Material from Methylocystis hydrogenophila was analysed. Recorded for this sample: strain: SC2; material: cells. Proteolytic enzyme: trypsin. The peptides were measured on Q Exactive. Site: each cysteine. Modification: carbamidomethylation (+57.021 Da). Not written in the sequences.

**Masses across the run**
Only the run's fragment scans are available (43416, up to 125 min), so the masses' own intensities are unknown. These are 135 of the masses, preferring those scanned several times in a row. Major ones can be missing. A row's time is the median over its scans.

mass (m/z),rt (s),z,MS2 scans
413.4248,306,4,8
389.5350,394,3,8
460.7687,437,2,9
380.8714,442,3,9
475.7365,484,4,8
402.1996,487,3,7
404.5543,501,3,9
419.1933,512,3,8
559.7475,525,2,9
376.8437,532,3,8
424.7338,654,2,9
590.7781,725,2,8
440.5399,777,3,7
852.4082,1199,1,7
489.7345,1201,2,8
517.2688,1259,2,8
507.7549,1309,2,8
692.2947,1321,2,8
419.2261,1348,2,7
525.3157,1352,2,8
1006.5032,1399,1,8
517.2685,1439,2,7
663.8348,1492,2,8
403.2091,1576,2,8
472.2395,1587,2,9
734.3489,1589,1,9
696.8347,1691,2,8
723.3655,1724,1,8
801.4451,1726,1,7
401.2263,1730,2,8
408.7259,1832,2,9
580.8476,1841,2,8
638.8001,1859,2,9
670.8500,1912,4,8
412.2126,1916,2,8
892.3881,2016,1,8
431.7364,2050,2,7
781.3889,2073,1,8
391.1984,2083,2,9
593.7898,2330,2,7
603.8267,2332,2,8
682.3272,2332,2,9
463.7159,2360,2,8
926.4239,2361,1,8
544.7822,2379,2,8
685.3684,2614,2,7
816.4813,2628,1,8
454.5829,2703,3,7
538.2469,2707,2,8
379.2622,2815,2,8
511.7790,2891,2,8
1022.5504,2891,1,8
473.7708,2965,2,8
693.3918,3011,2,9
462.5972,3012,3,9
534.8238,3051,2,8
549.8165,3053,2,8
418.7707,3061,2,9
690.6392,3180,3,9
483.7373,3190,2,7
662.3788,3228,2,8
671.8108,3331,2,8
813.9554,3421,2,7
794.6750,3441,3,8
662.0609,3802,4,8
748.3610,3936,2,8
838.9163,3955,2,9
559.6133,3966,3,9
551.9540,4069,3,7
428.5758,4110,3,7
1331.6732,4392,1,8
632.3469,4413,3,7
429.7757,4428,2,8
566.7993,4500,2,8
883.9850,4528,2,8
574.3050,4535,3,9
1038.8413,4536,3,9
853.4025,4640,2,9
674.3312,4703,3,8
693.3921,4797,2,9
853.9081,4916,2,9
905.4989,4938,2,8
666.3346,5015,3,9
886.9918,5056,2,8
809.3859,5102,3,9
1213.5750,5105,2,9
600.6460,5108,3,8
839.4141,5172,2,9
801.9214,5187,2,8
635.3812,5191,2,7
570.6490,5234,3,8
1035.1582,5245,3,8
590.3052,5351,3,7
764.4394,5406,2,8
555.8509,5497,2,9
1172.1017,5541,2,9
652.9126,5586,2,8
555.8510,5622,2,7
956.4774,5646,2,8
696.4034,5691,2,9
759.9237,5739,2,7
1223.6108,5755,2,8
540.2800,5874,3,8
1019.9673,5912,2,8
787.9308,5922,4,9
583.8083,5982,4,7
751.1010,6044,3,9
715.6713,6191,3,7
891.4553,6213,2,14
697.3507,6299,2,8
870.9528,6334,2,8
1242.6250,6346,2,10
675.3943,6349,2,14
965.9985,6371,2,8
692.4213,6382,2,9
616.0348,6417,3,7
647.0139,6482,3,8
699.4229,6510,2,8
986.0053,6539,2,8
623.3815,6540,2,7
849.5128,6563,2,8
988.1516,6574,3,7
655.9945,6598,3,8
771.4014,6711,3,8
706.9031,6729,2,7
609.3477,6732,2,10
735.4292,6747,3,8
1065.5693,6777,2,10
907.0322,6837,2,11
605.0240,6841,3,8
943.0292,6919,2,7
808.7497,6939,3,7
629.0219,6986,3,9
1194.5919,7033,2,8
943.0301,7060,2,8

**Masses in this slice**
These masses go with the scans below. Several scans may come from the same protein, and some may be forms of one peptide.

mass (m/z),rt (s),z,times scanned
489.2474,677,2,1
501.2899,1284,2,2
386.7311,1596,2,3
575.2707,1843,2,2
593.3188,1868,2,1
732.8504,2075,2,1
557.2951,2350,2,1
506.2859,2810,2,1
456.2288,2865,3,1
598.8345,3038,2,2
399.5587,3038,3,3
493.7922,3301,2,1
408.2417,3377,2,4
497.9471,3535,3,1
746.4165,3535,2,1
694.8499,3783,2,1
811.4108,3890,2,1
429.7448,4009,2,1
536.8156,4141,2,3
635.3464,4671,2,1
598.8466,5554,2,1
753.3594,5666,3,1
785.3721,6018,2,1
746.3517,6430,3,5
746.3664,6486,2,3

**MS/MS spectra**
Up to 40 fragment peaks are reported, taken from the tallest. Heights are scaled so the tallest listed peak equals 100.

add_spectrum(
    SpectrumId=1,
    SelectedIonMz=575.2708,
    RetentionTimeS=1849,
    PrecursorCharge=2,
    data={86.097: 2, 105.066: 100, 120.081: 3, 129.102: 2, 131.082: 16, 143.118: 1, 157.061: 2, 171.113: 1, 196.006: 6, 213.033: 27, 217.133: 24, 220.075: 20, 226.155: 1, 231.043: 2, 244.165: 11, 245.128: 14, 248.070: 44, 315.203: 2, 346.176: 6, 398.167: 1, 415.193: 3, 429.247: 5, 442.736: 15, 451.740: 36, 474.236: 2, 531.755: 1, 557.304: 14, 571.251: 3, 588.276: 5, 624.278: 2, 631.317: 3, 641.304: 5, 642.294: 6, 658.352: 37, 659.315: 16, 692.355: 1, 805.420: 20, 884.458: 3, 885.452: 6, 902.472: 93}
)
Rank 1: SCPFTGANAPK
Confidence: 99%
Other candidates: n/a
What each peak is: [(120.081, "immonium F"), (129.102, "y1-H2O"), (217.133, "PF-CO internal"), (220.075, "a2"), (226.155, "y2-H2O"), (244.165, "y2"), (245.128, "PF internal"), (248.070, "b2"), (315.203, "y3"), (346.176, "PFT internal"), (429.247, "y4"), (442.736, "y9-H2O^2"), (451.740, "y9^2"), (474.236, "PFTGA internal"), (531.755, "y10^2"), (557.304, "y6"), (588.276, "PFTGAN internal"), (658.352, "y7"), (805.420, "y8"), (884.458, "y9-H2O"), (885.452, "y9-NH3"), (902.472, "y9")]

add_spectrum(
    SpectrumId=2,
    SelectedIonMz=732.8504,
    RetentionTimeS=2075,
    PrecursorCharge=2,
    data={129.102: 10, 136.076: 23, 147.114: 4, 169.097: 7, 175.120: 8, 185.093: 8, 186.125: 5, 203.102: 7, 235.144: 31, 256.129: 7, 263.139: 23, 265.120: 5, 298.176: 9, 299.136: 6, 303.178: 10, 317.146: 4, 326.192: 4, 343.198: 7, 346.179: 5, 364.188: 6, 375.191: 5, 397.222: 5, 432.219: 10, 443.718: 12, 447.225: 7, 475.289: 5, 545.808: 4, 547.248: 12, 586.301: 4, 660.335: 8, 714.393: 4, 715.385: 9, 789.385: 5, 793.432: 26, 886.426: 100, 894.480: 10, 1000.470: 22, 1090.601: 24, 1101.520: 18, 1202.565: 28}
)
Rank 1: VYTTNPEIDEQR
Confidence: 99%
Other candidates: n/a
What each peak is: [(136.076, "immonium Y"), (175.120, "y1"), (185.093, "TT-H2O internal"), (203.102, "TT internal"), (235.144, "a2"), (263.139, "b2"), (265.120, "YT internal"), (299.136, "TTN-H2O internal"), (303.178, "y2"), (317.146, "TTN internal"), (346.179, "b3-H2O"), (364.188, "b3"), (432.219, "y3"), (443.718, "y7^2"), (447.225, "b4-H2O"), (547.248, "y4"), (660.335, "y5"), (886.426, "y7"), (1000.470, "y8"), (1101.520, "y9"), (1202.565, "y10")]

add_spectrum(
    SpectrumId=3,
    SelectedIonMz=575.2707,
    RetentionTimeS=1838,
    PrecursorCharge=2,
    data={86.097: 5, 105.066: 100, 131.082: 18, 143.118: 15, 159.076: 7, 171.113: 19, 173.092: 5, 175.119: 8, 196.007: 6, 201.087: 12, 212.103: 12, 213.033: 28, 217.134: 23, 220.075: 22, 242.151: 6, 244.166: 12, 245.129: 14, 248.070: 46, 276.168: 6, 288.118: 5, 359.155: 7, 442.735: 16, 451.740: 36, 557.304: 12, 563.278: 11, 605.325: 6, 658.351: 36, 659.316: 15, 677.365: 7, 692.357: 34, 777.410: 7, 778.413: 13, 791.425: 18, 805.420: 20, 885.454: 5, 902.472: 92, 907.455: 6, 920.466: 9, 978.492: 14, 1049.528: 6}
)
Same precursor as scan 1 and at about the same time. Recurring here: that scan's b2, y2, y6, y7, y8, y9 and y9^2.
Rank 1: SCPFTGANAPK
Confidence: 99%
Other candidates: n/a
What each peak is: [(131.082, "TG-CO internal"), (159.076, "TG internal"), (217.134, "PF-CO internal"), (220.075, "a2"), (244.166, "y2"), (245.129, "PF internal"), (248.070, "b2"), (442.735, "y9-H2O^2"), (451.740, "y9^2"), (557.304, "y6"), (658.351, "y7"), (805.420, "y8"), (885.454, "y9-NH3"), (902.472, "y9")]

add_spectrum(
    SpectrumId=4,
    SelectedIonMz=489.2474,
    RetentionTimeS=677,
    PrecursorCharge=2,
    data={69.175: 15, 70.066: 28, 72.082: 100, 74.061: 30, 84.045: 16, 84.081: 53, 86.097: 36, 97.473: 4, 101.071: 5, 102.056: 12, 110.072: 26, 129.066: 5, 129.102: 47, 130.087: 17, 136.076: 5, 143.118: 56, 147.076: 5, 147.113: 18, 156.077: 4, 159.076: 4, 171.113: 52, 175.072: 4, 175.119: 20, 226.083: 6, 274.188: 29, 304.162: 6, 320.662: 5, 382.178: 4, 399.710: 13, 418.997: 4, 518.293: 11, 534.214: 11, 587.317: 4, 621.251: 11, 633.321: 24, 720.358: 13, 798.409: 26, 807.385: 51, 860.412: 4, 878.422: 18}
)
Rank 1: VASSDGNSIK
Confidence: 98%
Other candidates: n/a
What each peak is: [(72.082, "immonium V"), (84.081, "immonium K-NH3"), (86.097, "immonium L/I"), (129.102, "y1-H2O"), (130.087, "y1-NH3"), (143.118, "a2"), (147.076, "SS-CO internal"), (147.113, "y1"), (159.076, "AS internal"), (171.113, "b2"), (175.072, "SS internal"), (518.293, "y5"), (633.321, "y6"), (720.358, "y7"), (807.385, "y8"), (860.412, "y9-H2O"), (878.422, "y9")]

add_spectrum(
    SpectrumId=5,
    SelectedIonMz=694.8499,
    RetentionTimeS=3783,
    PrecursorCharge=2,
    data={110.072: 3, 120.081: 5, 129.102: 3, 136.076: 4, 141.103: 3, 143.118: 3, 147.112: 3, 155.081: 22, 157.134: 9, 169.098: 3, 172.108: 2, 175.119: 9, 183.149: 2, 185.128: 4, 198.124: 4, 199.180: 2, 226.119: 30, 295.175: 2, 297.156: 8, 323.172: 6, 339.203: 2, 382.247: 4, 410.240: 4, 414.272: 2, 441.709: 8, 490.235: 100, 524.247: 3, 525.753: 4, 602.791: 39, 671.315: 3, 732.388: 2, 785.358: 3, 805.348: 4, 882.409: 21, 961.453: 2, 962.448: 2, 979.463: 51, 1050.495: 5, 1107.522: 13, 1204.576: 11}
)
Rank 1: ALPGAPPNFAYDR
Confidence: 99%
Other candidates: n/a
What each peak is: [(120.081, "immonium F"), (136.076, "immonium Y"), (141.103, "AP-CO internal"), (155.081, "PG internal"), (157.134, "a2"), (169.098, "AP internal"), (175.119, "y1"), (185.128, "b2"), (226.119, "PGA internal"), (323.172, "PGAP internal"), (339.203, "b4"), (382.247, "a5"), (410.240, "b5"), (441.709, "y7^2"), (490.235, "y8^2"), (524.247, "y4"), (525.753, "y9^2"), (602.791, "y11^2"), (671.315, "y5"), (785.358, "y6"), (882.409, "y7"), (961.453, "y8-H2O"), (979.463, "y8"), (1050.495, "y9"), (1107.522, "y10"), (1204.576, "y11")]

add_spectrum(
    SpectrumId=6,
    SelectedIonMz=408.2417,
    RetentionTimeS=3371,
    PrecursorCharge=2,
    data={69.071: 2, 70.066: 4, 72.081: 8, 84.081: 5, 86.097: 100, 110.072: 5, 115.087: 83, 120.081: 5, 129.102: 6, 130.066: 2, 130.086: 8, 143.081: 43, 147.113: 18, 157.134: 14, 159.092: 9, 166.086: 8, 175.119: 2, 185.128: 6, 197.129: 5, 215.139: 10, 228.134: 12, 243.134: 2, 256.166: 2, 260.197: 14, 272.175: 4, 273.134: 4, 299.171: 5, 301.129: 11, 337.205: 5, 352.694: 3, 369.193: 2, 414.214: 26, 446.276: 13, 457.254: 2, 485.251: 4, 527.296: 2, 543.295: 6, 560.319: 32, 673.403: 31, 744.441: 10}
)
Rank 1: AAINWIK
Confidence: 99%
Other candidates: n/a
What each peak is: [(84.081, "immonium K-NH3"), (86.097, "immonium L/I"), (115.087, "a2"), (129.102, "y1-H2O"), (130.086, "y1-NH3"), (143.081, "b2"), (147.113, "y1"), (157.134, "AI-CO internal"), (159.092, "immonium W"), (185.128, "AI internal"), (228.134, "IN internal"), (256.166, "b3"), (260.197, "y2"), (273.134, "NW-CO internal"), (299.171, "AIN internal"), (301.129, "NW internal"), (337.205, "y5^2"), (414.214, "INW internal"), (446.276, "y3"), (485.251, "AINW internal"), (527.296, "INWI internal"), (543.295, "y4-NH3"), (560.319, "y4"), (673.403, "y5"), (744.441, "y6")]

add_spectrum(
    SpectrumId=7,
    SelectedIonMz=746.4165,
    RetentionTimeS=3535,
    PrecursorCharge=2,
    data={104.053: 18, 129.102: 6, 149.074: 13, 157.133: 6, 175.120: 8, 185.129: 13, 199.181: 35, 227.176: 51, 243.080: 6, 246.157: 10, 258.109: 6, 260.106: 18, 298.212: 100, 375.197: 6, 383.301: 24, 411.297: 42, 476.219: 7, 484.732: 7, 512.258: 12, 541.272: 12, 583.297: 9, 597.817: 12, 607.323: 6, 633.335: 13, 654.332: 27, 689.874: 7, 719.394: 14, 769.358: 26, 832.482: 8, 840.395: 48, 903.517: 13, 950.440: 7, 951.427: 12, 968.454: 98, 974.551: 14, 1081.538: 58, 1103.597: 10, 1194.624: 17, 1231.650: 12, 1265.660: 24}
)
Rank 1: ILALIQADAAHEAR
Confidence: 99%
Other candidates: n/a
What each peak is: [(157.133, "LA-CO internal"), (175.120, "y1"), (185.129, "LA internal"), (199.181, "a2"), (227.176, "b2"), (246.157, "y2"), (258.109, "ADA internal"), (298.212, "b3"), (375.197, "y3"), (383.301, "a4"), (411.297, "b4"), (476.219, "y9-NH3^2"), (484.732, "y9^2"), (512.258, "y4"), (541.272, "y10^2"), (583.297, "y5"), (597.817, "y11^2"), (633.335, "y12^2"), (654.332, "y6"), (689.874, "y13^2"), (769.358, "y7"), (840.395, "y8"), (950.440, "y9-H2O"), (951.427, "y9-NH3"), (968.454, "y9"), (1081.538, "y10"), (1194.624, "y11"), (1265.660, "y12")]
Likely also present: MQQEAALTAELASK/2 at m/z 745.88, with b2 260.106, y7 719.394, y8 832.482, y9 903.517, y10 974.551, y11 1103.597, y12 1231.650

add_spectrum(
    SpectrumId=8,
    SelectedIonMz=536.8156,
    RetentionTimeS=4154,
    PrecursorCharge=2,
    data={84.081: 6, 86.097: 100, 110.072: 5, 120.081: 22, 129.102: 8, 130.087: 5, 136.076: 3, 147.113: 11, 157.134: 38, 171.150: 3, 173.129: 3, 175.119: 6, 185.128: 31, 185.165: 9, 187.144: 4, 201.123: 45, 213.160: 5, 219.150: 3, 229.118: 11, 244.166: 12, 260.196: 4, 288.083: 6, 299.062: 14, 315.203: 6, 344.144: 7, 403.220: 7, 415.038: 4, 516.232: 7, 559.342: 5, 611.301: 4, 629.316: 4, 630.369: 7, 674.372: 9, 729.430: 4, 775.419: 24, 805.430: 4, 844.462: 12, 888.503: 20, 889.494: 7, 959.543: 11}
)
Rank 1: LALTDDALIK
Confidence: 99%
Other candidates: n/a
What each peak is: [(84.081, "immonium K-NH3"), (86.097, "immonium L/I"), (129.102, "y1-H2O"), (130.087, "y1-NH3"), (147.113, "y1"), (157.134, "a2"), (185.128, "b2"), (260.196, "y2"), (559.342, "y5"), (611.301, "b6-H2O"), (629.316, "b6"), (674.372, "y6"), (775.419, "y7"), (888.503, "y8"), (959.543, "y9")]
Likely also present: DIDVAMIAPK/2 at m/z 536.79, with b2 229.118, y2 244.166, y3 315.203, b3 344.144, y6 630.369, y7 729.430, y8 844.462

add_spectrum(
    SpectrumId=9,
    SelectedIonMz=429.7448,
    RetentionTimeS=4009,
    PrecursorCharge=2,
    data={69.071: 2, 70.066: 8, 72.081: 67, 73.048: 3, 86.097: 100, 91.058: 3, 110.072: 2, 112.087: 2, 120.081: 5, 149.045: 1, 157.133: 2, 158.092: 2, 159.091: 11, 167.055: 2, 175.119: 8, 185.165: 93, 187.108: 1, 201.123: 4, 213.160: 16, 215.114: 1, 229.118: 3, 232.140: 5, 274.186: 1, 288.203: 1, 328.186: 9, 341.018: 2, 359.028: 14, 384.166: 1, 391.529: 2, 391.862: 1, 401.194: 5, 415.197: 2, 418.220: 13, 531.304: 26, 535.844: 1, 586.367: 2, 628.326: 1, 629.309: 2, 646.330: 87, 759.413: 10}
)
Rank 1: VIDLWGR
Confidence: 99%
Other candidates: n/a
What each peak is: [(72.081, "immonium V"), (86.097, "immonium L/I"), (112.087, "immonium R-NH3"), (158.092, "y1-NH3"), (159.091, "immonium W"), (175.119, "y1"), (185.165, "a2"), (201.123, "ID-CO internal"), (213.160, "b2"), (215.114, "y2-NH3"), (229.118, "ID internal"), (232.140, "y2"), (328.186, "b3"), (401.194, "y3-NH3"), (415.197, "DLW internal"), (418.220, "y3"), (531.304, "y4"), (628.326, "y5-H2O"), (629.309, "y5-NH3"), (646.330, "y5"), (759.413, "y6")]

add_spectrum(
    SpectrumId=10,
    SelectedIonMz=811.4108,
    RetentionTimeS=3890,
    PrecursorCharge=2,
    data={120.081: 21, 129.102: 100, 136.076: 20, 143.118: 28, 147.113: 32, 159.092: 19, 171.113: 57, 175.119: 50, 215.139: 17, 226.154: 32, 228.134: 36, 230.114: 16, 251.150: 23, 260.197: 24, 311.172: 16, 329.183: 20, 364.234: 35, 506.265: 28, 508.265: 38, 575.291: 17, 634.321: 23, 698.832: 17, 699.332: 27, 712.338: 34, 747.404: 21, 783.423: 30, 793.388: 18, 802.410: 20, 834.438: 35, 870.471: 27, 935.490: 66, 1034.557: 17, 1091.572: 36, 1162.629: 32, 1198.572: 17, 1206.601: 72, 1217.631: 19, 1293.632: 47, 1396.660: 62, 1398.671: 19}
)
Rank 1: VAGTSN[Deamidated]GVTSLQMDIK
Confidence: 99%
Other candidates: n/a
What each peak is: [(129.102, "y1-H2O"), (143.118, "a2"), (147.113, "y1"), (171.113, "b2"), (228.134, "b3"), (230.114, "AGT internal"), (260.197, "y2"), (311.172, "b4-H2O"), (329.183, "b4"), (506.265, "y4"), (634.321, "y5"), (747.404, "y6"), (802.410, "precursor-H2O^2"), (834.438, "y7"), (935.490, "y8"), (1034.557, "y9"), (1091.572, "y10"), (1206.601, "y11"), (1293.632, "y12")]

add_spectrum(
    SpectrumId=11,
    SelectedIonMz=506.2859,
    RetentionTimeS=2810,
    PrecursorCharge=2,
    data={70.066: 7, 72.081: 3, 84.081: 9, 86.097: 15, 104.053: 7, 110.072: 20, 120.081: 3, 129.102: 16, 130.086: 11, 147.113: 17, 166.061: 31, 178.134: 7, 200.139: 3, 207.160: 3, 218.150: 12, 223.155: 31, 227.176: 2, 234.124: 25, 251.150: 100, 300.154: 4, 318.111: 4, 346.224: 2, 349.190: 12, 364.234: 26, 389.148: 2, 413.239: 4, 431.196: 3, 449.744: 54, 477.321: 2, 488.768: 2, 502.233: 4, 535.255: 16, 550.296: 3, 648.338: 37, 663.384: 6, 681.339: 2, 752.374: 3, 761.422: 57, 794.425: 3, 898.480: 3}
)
Rank 1: IHILGEMAK
Confidence: 50%
Other candidates: LHILGEMAK (prob. 50%)
The I/L forms fit the peaks equally well.
What each peak is (best match): [(84.081, "immonium K-NH3"), (86.097, "immonium L/I"), (104.053, "immonium M"), (110.072, "immonium H"), (129.102, "y1-H2O"), (130.086, "y1-NH3"), (147.113, "y1"), (200.139, "y2-H2O"), (218.150, "y2"), (223.155, "a2"), (227.176, "IL internal"), (251.150, "b2"), (300.154, "LGE internal"), (318.111, "GEM internal"), (346.224, "b3-H2O"), (349.190, "y3"), (364.234, "b3"), (389.148, "GEMA internal"), (413.239, "ILGE internal"), (431.196, "LGEM internal"), (449.744, "y8^2"), (477.321, "b4"), (535.255, "y5"), (648.338, "y6"), (663.384, "b6"), (761.422, "y7"), (794.425, "b7"), (898.480, "y8")]

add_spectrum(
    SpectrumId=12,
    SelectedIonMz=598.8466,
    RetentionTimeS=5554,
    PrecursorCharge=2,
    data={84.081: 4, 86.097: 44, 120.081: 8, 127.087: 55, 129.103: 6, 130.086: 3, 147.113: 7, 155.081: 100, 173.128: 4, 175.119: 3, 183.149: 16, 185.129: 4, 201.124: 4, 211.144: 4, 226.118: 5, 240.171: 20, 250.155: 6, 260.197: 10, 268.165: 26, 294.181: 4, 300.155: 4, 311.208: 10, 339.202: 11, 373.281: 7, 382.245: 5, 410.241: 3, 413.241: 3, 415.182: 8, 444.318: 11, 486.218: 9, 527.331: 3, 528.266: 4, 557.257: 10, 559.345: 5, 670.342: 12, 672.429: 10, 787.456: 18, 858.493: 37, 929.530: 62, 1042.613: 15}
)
Rank 1: GPIAADLDAILK
Confidence: 99%
Other candidates: n/a
What each peak is: [(84.081, "immonium K-NH3"), (86.097, "immonium L/I"), (127.087, "a2"), (129.103, "y1-H2O"), (130.086, "y1-NH3"), (147.113, "y1"), (155.081, "b2"), (183.149, "PI-CO internal"), (185.129, "IA internal"), (211.144, "PI internal"), (240.171, "a3"), (250.155, "b3-H2O"), (260.197, "y2"), (268.165, "b3"), (300.155, "ADL internal"), (311.208, "a4"), (339.202, "b4"), (373.281, "y3"), (382.245, "a5"), (410.241, "b5"), (413.241, "LDAI internal"), (415.182, "ADLD internal"), (444.318, "y4"), (559.345, "y5"), (672.429, "y6"), (787.456, "y7"), (858.493, "y8"), (929.530, "y9"), (1042.613, "y10")]

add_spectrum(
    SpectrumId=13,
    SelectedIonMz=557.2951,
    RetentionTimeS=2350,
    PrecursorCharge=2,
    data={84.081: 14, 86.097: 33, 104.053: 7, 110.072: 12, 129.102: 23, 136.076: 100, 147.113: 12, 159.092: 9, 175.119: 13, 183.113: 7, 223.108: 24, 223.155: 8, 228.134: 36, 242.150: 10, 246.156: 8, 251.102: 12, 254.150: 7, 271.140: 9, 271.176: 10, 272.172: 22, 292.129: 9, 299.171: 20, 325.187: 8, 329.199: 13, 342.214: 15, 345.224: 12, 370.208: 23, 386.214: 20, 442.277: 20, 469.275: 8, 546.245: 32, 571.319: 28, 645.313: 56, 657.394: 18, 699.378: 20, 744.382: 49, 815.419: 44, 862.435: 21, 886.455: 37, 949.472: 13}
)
Rank 1: AGVAAVVCGPGR
Confidence: 99%
Other candidates: n/a
What each peak is: [(175.119, "y1"), (228.134, "b3"), (242.150, "VAA internal"), (271.176, "a4"), (299.171, "b4"), (342.214, "a5"), (370.208, "b5"), (386.214, "y4"), (469.275, "b6"), (546.245, "y5"), (645.313, "y6"), (744.382, "y7"), (815.419, "y8"), (886.455, "y9")]

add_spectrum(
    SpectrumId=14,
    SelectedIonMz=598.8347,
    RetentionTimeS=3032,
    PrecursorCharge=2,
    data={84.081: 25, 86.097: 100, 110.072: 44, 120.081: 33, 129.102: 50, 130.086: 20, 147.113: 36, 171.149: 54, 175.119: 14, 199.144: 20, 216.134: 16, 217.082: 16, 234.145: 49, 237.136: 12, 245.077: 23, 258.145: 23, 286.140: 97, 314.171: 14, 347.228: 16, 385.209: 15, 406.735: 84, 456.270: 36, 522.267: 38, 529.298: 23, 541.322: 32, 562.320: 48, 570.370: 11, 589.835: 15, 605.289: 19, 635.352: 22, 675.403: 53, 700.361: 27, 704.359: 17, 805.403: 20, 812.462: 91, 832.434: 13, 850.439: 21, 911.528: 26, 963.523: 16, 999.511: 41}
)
Rank 1: DGLVHISQLSK
Confidence: 99%
Other candidates: n/a
What each peak is: [(84.081, "immonium K-NH3"), (86.097, "immonium L/I"), (110.072, "immonium H"), (129.102, "y1-H2O"), (130.086, "y1-NH3"), (147.113, "y1"), (216.134, "y2-H2O"), (234.145, "y2"), (237.136, "VH internal"), (258.145, "a3"), (286.140, "b3"), (347.228, "y3"), (385.209, "b4"), (406.735, "y7^2"), (456.270, "y8^2"), (522.267, "b5"), (541.322, "y10^2"), (562.320, "y5"), (589.835, "precursor-H2O^2"), (635.352, "b6"), (675.403, "y6"), (812.462, "y7"), (832.434, "b8-H2O"), (850.439, "b8"), (911.528, "y8"), (963.523, "b9")]

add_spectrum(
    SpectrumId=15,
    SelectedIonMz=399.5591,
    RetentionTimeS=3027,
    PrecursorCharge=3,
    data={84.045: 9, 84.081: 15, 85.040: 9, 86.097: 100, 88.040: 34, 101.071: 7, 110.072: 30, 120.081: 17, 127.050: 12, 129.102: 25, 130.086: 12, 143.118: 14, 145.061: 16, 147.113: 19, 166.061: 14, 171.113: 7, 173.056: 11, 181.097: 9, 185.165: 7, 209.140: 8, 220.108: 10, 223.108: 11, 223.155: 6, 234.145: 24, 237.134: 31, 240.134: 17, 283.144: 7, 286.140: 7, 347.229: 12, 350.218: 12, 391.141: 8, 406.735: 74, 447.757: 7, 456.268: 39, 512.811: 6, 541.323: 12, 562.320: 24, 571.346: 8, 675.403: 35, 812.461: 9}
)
The same neutral mass as scan 14, in a different charge state and at about the same time. The peaks in common include scan 14's y2, y3, y5, y6, y7, y7^2, y8^2 and y10^2.
Rank 1: DGLVHISQLSK
Confidence: 99%
Other candidates: n/a
What each peak is: [(84.045, "immonium Q-NH3"), (84.081, "immonium K-NH3"), (86.097, "immonium L/I"), (88.040, "a1"), (101.071, "immonium Q"), (110.072, "immonium H"), (129.102, "y1-H2O"), (130.086, "y1-NH3"), (143.118, "GL-CO internal"), (145.061, "a2"), (147.113, "y1"), (171.113, "GL internal"), (173.056, "b2"), (209.140, "VH-CO internal"), (234.145, "y2"), (237.134, "VH internal"), (286.140, "b3"), (347.229, "y3"), (350.218, "LVH internal"), (406.735, "y7^2"), (447.757, "y8-NH3^2"), (456.268, "y8^2"), (512.811, "y9^2"), (541.323, "y10^2"), (562.320, "y5"), (675.403, "y6"), (812.461, "y7")]

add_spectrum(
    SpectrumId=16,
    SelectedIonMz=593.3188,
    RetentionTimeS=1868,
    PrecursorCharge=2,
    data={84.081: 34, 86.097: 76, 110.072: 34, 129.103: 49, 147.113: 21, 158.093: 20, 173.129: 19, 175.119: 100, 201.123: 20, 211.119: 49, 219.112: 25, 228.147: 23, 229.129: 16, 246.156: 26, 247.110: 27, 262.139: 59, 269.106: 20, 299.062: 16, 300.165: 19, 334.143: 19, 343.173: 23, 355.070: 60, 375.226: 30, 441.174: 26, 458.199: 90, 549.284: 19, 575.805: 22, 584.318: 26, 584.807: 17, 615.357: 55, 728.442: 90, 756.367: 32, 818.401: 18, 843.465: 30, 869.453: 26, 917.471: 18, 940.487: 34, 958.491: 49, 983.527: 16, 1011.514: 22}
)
Rank 1: ARDDIGAGIAAR
Confidence: 85%
Other candidates: ARDDIGAGLAAR (prob. 10%)
The I/L forms fit the peaks equally well.
What each peak is (best match): [(86.097, "immonium L/I"), (158.093, "y1-NH3"), (175.119, "y1"), (211.119, "b2-NH3"), (228.147, "b2"), (229.129, "y2-NH3"), (246.156, "y2"), (300.165, "y3-NH3"), (343.173, "b3"), (441.174, "b4-NH3"), (458.199, "b4"), (549.284, "y11-NH3^2"), (584.318, "precursor-H2O^2"), (584.807, "precursor-NH3^2"), (615.357, "y7"), (728.442, "y8"), (756.367, "b8"), (843.465, "y9"), (869.453, "b9"), (940.487, "b10"), (958.491, "y10"), (983.527, "a11"), (1011.514, "b11")]

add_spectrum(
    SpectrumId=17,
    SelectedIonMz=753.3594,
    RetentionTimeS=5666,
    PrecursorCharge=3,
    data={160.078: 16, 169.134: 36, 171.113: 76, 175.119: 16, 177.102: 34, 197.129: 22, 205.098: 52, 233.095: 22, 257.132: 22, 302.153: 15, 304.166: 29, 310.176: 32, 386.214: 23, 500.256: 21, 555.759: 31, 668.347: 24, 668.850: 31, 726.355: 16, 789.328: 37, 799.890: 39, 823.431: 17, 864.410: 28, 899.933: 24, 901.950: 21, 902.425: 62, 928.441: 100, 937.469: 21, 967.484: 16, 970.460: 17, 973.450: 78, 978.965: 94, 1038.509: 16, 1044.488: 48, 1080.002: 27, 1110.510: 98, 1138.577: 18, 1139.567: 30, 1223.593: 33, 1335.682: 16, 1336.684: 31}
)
Rank 1: VAMTGAEFDLLHALCENPNR
Confidence: 99%
Other candidates: n/a
What each peak is: [(171.113, "b2"), (175.119, "y1"), (233.095, "MT internal"), (302.153, "b3"), (386.214, "y3"), (500.256, "y4"), (555.759, "y9^2"), (668.850, "y11^2"), (726.355, "y12^2"), (789.328, "y6"), (799.890, "y13^2"), (864.410, "y14^2"), (899.933, "y15^2"), (928.441, "y16^2"), (970.460, "y17-NH3^2"), (973.450, "y8"), (978.965, "y17^2"), (1044.488, "y18^2"), (1080.002, "y19^2"), (1110.510, "y9"), (1223.593, "y10"), (1336.684, "y11")]

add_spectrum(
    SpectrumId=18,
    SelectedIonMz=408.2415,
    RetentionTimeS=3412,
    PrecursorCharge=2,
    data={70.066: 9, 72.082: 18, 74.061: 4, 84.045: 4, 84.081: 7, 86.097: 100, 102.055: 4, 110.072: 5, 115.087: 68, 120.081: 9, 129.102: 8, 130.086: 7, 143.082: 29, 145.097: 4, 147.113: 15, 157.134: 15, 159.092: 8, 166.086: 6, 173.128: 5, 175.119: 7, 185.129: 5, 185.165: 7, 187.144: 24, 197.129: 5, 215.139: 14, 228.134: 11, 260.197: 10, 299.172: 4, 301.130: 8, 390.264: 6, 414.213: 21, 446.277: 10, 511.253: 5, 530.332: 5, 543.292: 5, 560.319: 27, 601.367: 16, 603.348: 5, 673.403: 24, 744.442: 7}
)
Same precursor as scan 6. The peaks in common include that scan's b2, y1, y2, y3, y4, y5 and y6.
Rank 1: AAINWIK
Confidence: 99%
Other candidates: n/a
What each peak is: [(84.081, "immonium K-NH3"), (86.097, "immonium L/I"), (115.087, "a2"), (129.102, "y1-H2O"), (130.086, "y1-NH3"), (143.082, "b2"), (147.113, "y1"), (157.134, "AI-CO internal"), (159.092, "immonium W"), (185.129, "AI internal"), (228.134, "IN internal"), (260.197, "y2"), (299.172, "AIN internal"), (301.130, "NW internal"), (414.213, "INW internal"), (446.277, "y3"), (543.292, "y4-NH3"), (560.319, "y4"), (673.403, "y5"), (744.442, "y6")]

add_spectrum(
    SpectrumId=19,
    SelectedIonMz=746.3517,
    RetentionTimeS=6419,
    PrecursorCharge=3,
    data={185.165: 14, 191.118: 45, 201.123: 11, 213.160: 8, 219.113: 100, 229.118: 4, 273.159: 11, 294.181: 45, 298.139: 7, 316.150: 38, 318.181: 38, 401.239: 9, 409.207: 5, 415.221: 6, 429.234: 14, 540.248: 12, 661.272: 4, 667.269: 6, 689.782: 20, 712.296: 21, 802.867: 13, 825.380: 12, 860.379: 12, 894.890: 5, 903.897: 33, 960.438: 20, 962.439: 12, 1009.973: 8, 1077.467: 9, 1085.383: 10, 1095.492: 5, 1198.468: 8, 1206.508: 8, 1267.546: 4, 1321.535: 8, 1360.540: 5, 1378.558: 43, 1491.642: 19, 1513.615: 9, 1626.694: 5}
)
Rank 1: FAVLSDILGDEDHLGDMDFK
Confidence: 99%
Other candidates: n/a
What each peak is: [(185.165, "VL-CO internal"), (191.118, "a2"), (201.123, "LS internal"), (213.160, "VL internal"), (219.113, "b2"), (229.118, "DI internal"), (294.181, "y2"), (298.139, "LSD-H2O internal"), (316.150, "LSD internal"), (318.181, "b3"), (409.207, "y3"), (415.221, "VLSD internal"), (429.234, "LSDI internal"), (540.248, "y4"), (661.272, "y11^2"), (689.782, "y12^2"), (712.296, "y6"), (802.867, "y14^2"), (825.380, "y7"), (860.379, "y15^2"), (894.890, "y16-H2O^2"), (903.897, "y16^2"), (960.438, "y17^2"), (962.439, "y8"), (1009.973, "y18^2"), (1077.467, "y9"), (1206.508, "y10"), (1321.535, "y11"), (1360.540, "y12-H2O"), (1378.558, "y12"), (1491.642, "y13")]

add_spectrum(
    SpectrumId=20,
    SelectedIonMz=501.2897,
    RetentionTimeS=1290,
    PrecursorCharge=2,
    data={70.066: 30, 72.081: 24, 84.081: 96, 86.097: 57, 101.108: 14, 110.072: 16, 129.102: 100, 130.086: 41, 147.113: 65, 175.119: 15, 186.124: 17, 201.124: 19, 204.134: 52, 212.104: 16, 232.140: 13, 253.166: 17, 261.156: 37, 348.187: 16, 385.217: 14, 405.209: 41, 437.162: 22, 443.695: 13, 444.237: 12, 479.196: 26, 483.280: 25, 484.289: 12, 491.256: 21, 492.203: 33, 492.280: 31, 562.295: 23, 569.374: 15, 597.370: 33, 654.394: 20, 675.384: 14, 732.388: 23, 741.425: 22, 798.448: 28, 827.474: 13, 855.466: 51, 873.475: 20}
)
Rank 1: IRDVIGSGGK
Confidence: 99%
Other candidates: n/a
What each peak is: [(72.081, "immonium V"), (84.081, "immonium K-NH3"), (86.097, "immonium L/I"), (101.108, "immonium K"), (129.102, "y1-H2O"), (130.086, "y1-NH3"), (147.113, "y1"), (186.124, "y2-H2O"), (204.134, "y2"), (253.166, "b2-NH3"), (261.156, "y3"), (348.187, "y4"), (385.217, "b3"), (405.209, "y5"), (484.289, "b4"), (492.280, "precursor-H2O^2"), (569.374, "a5"), (597.370, "b5"), (654.394, "b6"), (732.388, "y8"), (741.425, "b7"), (798.448, "b8"), (827.474, "a9"), (855.466, "b9")]

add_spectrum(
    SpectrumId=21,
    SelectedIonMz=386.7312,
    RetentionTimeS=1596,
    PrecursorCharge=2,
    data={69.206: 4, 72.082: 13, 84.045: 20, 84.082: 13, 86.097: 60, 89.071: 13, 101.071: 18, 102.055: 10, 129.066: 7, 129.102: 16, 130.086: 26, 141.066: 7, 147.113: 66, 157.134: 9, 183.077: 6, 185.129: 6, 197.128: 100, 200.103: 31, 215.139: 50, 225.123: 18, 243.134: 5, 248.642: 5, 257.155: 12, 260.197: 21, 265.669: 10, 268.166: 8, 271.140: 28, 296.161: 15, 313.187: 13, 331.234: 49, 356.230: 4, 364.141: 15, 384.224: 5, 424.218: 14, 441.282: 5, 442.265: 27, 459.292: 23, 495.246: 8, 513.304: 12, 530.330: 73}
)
Rank 1: ELAQAIK
Confidence: 99%
Other candidates: n/a
What each peak is: [(84.045, "immonium E-H2O"), (84.082, "immonium K-NH3"), (86.097, "immonium L/I"), (101.071, "immonium Q"), (102.055, "a1"), (129.102, "y1-H2O"), (130.086, "y1-NH3"), (147.113, "y1"), (157.134, "LA-CO internal"), (185.129, "LA internal"), (200.103, "AQ internal"), (215.139, "a2"), (225.123, "b2-H2O"), (243.134, "b2"), (257.155, "y5-NH3^2"), (260.197, "y2"), (265.669, "y5^2"), (271.140, "AQA internal"), (296.161, "b3-H2O"), (313.187, "LAQ internal"), (331.234, "y3"), (384.224, "LAQA internal"), (424.218, "b4-H2O"), (441.282, "y4-H2O"), (442.265, "y4-NH3"), (459.292, "y4"), (513.304, "y5-NH3"), (530.330, "y5")]

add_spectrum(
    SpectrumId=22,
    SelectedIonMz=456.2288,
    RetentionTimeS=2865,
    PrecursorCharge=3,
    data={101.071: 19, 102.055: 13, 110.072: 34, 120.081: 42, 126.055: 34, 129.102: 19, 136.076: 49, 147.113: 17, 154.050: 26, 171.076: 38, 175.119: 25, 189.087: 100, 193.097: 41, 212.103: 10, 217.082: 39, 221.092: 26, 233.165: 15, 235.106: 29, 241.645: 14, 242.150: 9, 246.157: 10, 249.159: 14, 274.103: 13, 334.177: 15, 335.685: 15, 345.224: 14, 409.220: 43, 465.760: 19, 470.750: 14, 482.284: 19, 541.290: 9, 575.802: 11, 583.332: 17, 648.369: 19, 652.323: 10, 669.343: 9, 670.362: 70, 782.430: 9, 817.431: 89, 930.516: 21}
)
Rank 1: SEGYIFSTHVAR
Confidence: 99%
Other candidates: n/a
What each peak is: [(102.055, "immonium E"), (110.072, "immonium H"), (120.081, "immonium F"), (136.076, "immonium Y"), (175.119, "y1"), (189.087, "a2"), (193.097, "GY-CO internal"), (217.082, "b2"), (221.092, "GY internal"), (235.106, "FS internal"), (241.645, "y4^2"), (246.157, "y2"), (274.103, "b3"), (334.177, "GYI internal"), (335.685, "y6^2"), (345.224, "y3"), (409.220, "y7^2"), (465.760, "y8^2"), (482.284, "y4"), (575.802, "y10^2"), (583.332, "y5"), (670.362, "y6"), (817.431, "y7"), (930.516, "y8")]

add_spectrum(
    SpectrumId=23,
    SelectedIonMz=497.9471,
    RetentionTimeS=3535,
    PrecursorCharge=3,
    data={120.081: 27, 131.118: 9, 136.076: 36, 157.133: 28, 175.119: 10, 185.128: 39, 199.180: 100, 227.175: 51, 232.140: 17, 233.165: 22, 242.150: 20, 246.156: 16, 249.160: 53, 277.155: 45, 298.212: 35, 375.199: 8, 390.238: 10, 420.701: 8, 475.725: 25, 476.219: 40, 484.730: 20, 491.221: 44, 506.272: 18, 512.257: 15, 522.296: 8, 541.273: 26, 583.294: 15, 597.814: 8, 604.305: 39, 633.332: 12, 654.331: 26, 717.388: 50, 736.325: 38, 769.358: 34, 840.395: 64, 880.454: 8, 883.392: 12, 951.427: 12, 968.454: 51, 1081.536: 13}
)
The same neutral mass as scan 7, at another charge and at about the same time. The peaks in common include scan 7's y7, y8, y9, y9^2, y10, y10^2, y11^2 and y12^2.
Rank 1: ILALIQADAAHEAR
Confidence: 99%
Other candidates: n/a
What each peak is: [(157.133, "LA-CO internal"), (175.119, "y1"), (185.128, "LA internal"), (199.180, "a2"), (227.175, "b2"), (242.150, "IQ internal"), (246.156, "y2"), (298.212, "b3"), (375.199, "y3"), (420.701, "y8^2"), (475.725, "y9-H2O^2"), (476.219, "y9-NH3^2"), (484.730, "y9^2"), (512.257, "y4"), (541.273, "y10^2"), (583.294, "y5"), (597.814, "y11^2"), (633.332, "y12^2"), (654.331, "y6"), (769.358, "y7"), (840.395, "y8"), (951.427, "y9-NH3"), (968.454, "y9"), (1081.536, "y10")]

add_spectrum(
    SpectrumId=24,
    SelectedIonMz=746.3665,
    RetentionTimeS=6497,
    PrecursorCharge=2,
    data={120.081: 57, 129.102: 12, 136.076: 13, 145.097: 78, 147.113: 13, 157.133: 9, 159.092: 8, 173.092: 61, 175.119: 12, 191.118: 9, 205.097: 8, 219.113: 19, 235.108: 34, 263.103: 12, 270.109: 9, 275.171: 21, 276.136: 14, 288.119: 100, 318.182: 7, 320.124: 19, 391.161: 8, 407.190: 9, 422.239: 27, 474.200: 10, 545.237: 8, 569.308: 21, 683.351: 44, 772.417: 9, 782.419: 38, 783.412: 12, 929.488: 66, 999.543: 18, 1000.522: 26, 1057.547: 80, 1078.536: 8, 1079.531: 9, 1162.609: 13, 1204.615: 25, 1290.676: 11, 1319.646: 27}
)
Rank 1: TADFGAFVNFFGAK
Confidence: 99%
Other candidates: n/a
What each peak is: [(120.081, "immonium F"), (129.102, "y1-H2O"), (145.097, "a2"), (147.113, "y1"), (173.092, "b2"), (191.118, "AF-CO internal"), (205.097, "FG internal"), (219.113, "AF internal"), (235.108, "DF-CO internal"), (263.103, "DF internal"), (270.109, "b3-H2O"), (275.171, "y3"), (276.136, "FGA internal"), (288.119, "b3"), (318.182, "AFV internal"), (320.124, "DFG internal"), (391.161, "ADFG internal"), (422.239, "y4"), (474.200, "b5-H2O"), (545.237, "b6-H2O"), (569.308, "y5"), (683.351, "y6"), (782.419, "y7"), (929.488, "y8"), (1000.522, "y9"), (1057.547, "y10"), (1204.615, "y11"), (1319.646, "y12")]

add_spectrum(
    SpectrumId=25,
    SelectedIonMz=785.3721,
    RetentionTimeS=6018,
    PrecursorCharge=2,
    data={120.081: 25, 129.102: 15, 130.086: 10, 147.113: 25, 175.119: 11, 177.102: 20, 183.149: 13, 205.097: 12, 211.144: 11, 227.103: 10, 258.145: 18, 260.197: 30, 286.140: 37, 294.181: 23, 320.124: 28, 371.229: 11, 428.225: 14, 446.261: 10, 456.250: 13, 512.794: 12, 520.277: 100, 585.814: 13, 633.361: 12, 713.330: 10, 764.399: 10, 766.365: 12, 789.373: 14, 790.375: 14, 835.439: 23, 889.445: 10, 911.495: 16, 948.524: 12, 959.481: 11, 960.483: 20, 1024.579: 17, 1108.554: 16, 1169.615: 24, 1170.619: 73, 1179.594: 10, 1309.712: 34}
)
Rank 1: GFDAACLAMIPEFK
Confidence: 99%
Other candidates: n/a
What each peak is: [(120.081, "immonium F"), (129.102, "y1-H2O"), (130.086, "y1-NH3"), (147.113, "y1"), (177.102, "a2"), (183.149, "IP-CO internal"), (205.097, "b2"), (211.144, "IP internal"), (227.103, "PE internal"), (294.181, "y2"), (320.124, "b3"), (520.277, "y4"), (633.361, "y5"), (764.399, "y6"), (835.439, "y7"), (948.524, "y8"), (1108.554, "y9"), (1179.594, "y10")]
Likely also present: RGVDLAVEAIVADLK/2 at m/z 784.95, with y2 260.197, b4 428.225, y4 446.261, b9 911.495, b10 1024.579, b13 1309.712

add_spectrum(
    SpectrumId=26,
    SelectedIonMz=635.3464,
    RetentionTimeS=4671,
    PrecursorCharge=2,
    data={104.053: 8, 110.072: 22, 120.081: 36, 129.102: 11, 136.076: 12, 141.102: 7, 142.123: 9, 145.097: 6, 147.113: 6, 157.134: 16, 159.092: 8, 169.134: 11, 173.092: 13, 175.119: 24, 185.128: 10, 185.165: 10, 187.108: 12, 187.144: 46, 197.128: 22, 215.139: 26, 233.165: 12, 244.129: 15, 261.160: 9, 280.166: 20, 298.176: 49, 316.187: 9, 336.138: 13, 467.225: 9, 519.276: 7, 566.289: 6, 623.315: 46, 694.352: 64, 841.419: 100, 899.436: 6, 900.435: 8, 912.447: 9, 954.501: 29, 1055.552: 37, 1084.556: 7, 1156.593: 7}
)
Rank 1: LTTLFAGVYER
Confidence: 99%
Other candidates: n/a
What each peak is: [(120.081, "immonium F"), (136.076, "immonium Y"), (175.119, "y1"), (187.144, "a2"), (197.128, "b2-H2O"), (215.139, "b2"), (233.165, "LF-CO internal"), (261.160, "LF internal"), (298.176, "b3-H2O"), (316.187, "b3"), (467.225, "y3"), (519.276, "y9-H2O^2"), (566.289, "y4"), (623.315, "y5"), (694.352, "y6"), (841.419, "y7"), (954.501, "y8"), (1055.552, "y9"), (1156.593, "y10")]

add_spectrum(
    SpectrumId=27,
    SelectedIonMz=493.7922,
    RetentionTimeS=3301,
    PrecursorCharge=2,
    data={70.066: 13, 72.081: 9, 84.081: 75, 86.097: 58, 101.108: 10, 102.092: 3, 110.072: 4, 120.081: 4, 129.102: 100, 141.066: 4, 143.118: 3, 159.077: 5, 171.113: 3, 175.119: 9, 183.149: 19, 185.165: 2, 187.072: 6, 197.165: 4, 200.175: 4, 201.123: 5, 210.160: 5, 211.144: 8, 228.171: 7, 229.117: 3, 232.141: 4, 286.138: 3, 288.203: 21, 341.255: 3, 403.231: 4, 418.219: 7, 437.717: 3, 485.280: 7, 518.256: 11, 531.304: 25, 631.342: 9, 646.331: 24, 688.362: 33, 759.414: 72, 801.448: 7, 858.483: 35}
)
Relative to scan 9, this peptide measures about 128.09 Da heavier. Shared peaks include scan 9's y1, y2, y3, y4, y5 and y6. Moved by the same mass: scan 9's b2 to 341.255 (b3 here).
Rank 1: KVIDLWGR
Confidence: 99%
Other candidates: n/a
What each peak is: [(72.081, "immonium V"), (84.081, "immonium K-NH3"), (86.097, "immonium L/I"), (101.108, "a1"), (175.119, "y1"), (200.175, "a2"), (201.123, "ID-CO internal"), (210.160, "b2-H2O"), (211.144, "b2-NH3"), (228.171, "b2"), (229.117, "ID internal"), (232.141, "y2"), (341.255, "b3"), (418.219, "y3"), (485.280, "precursor-NH3^2"), (531.304, "y4"), (646.331, "y5"), (759.414, "y6"), (858.483, "y7")]

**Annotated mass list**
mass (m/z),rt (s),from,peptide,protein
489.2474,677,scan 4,VASSDGNSIK,pnp
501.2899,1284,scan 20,IRDVIGSGGK,pnp
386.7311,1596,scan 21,ELAQAIK,rpsR
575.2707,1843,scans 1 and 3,SCPFTGANAPK,rpsR
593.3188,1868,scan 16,ARDDIGAGIAAR,DUF2380 domain-containing protein (A0A3G8M3S8)
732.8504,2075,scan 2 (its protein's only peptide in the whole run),VYTTNPEIDEQR,Channel protein TolC (A0A3G8M0Y6) (rests on one peptide)
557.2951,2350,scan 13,AGVAAVVCGPGR,argE
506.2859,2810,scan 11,IHILGEMAK (I or L uncertain),pnp
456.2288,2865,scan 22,SEGYIFSTHVAR,Regulatory protein VirG (A0A3G8M1T6)
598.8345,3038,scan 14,DGLVHISQLSK,pnp
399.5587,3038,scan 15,DGLVHISQLSK,pnp
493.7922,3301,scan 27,KVIDLWGR,DUF1772 domain-containing protein (A0ABX6EES6)
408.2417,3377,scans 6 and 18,AAINWIK,pnp
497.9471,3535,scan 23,ILALIQADAAHEAR,DUF1772 domain-containing protein (A0ABX6EES6)
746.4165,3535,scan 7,ILALIQADAAHEAR,DUF1772 domain-containing protein (A0ABX6EES6)
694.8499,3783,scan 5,ALPGAPPNFAYDR,argE
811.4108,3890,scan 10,VAGTSN[Deamidated]GVTSLQMDIK,pnp
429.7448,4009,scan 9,VIDLWGR,DUF1772 domain-containing protein (A0ABX6EES6)
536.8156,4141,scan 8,LALTDDALIK,DUF1772 domain-containing protein (A0ABX6EES6)
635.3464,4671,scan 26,LTTLFAGVYER,Uncharacterized protein (A0ABX6EKR6)
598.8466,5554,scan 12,GPIAADLDAILK,DUF2380 domain-containing protein (A0A3G8M3S8)
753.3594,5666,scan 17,VAMTGAEFDLLHALCENPNR,Regulatory protein VirG (A0A3G8M1T6)
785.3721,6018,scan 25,GFDAACLAMIPEFK,argE
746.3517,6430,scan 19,FAVLSDILGDEDHLGDMDFK,pnp
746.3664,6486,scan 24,TADFGAFVNFFGAK,pnp

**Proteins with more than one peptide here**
- Scans 1, 3 and 21: 2 peptides of Small ribosomal subunit protein bS18 (rpsR, A0A3G8M6A4, Methylocystis rosea). These scans cover residues 15-25 and 59-65 of its 78 residues.
- Scans 4, 6, 10, 11, 14, 15, 18, 19, 20 and 24: 8 peptides of Polyribonucleotide nucleotidyltransferase (pnp, A0ABX6EIL4, Methylocystis rosea). These scans cover residues 476-511, 532-540, 566-575, 598-614 and 633-657 of its 716 residues.
- Scans 5, 13 and 25: 3 peptides of Acetylornithine deacetylase (argE, A0ABX6EDF5, Methylocystis rosea). These scans cover residues 108-121, 262-274 and 342-353 of its 385 residues.
- Scans 7, 8, 9, 23 and 27: 4 peptides of DUF1772 domain-containing protein (F7D13_04255, A0ABX6EES6, Methylocystis rosea). These scans cover residues 30-39 and 100-121 of its 142 residues.
- Scans 12 and 16: 2 peptides of DUF2380 domain-containing protein (EHO51_02335, A0A3G8M3S8, Methylocystis rosea). These scans cover residues 61-72 and 81-92 of its 175 residues.
- Scans 17 and 22: 2 peptides of Regulatory protein VirG (EHO51_02205, A0A3G8M1T6, Methylocystis rosea). These scans cover residues 168-187 and 236-247 of its 248 residues.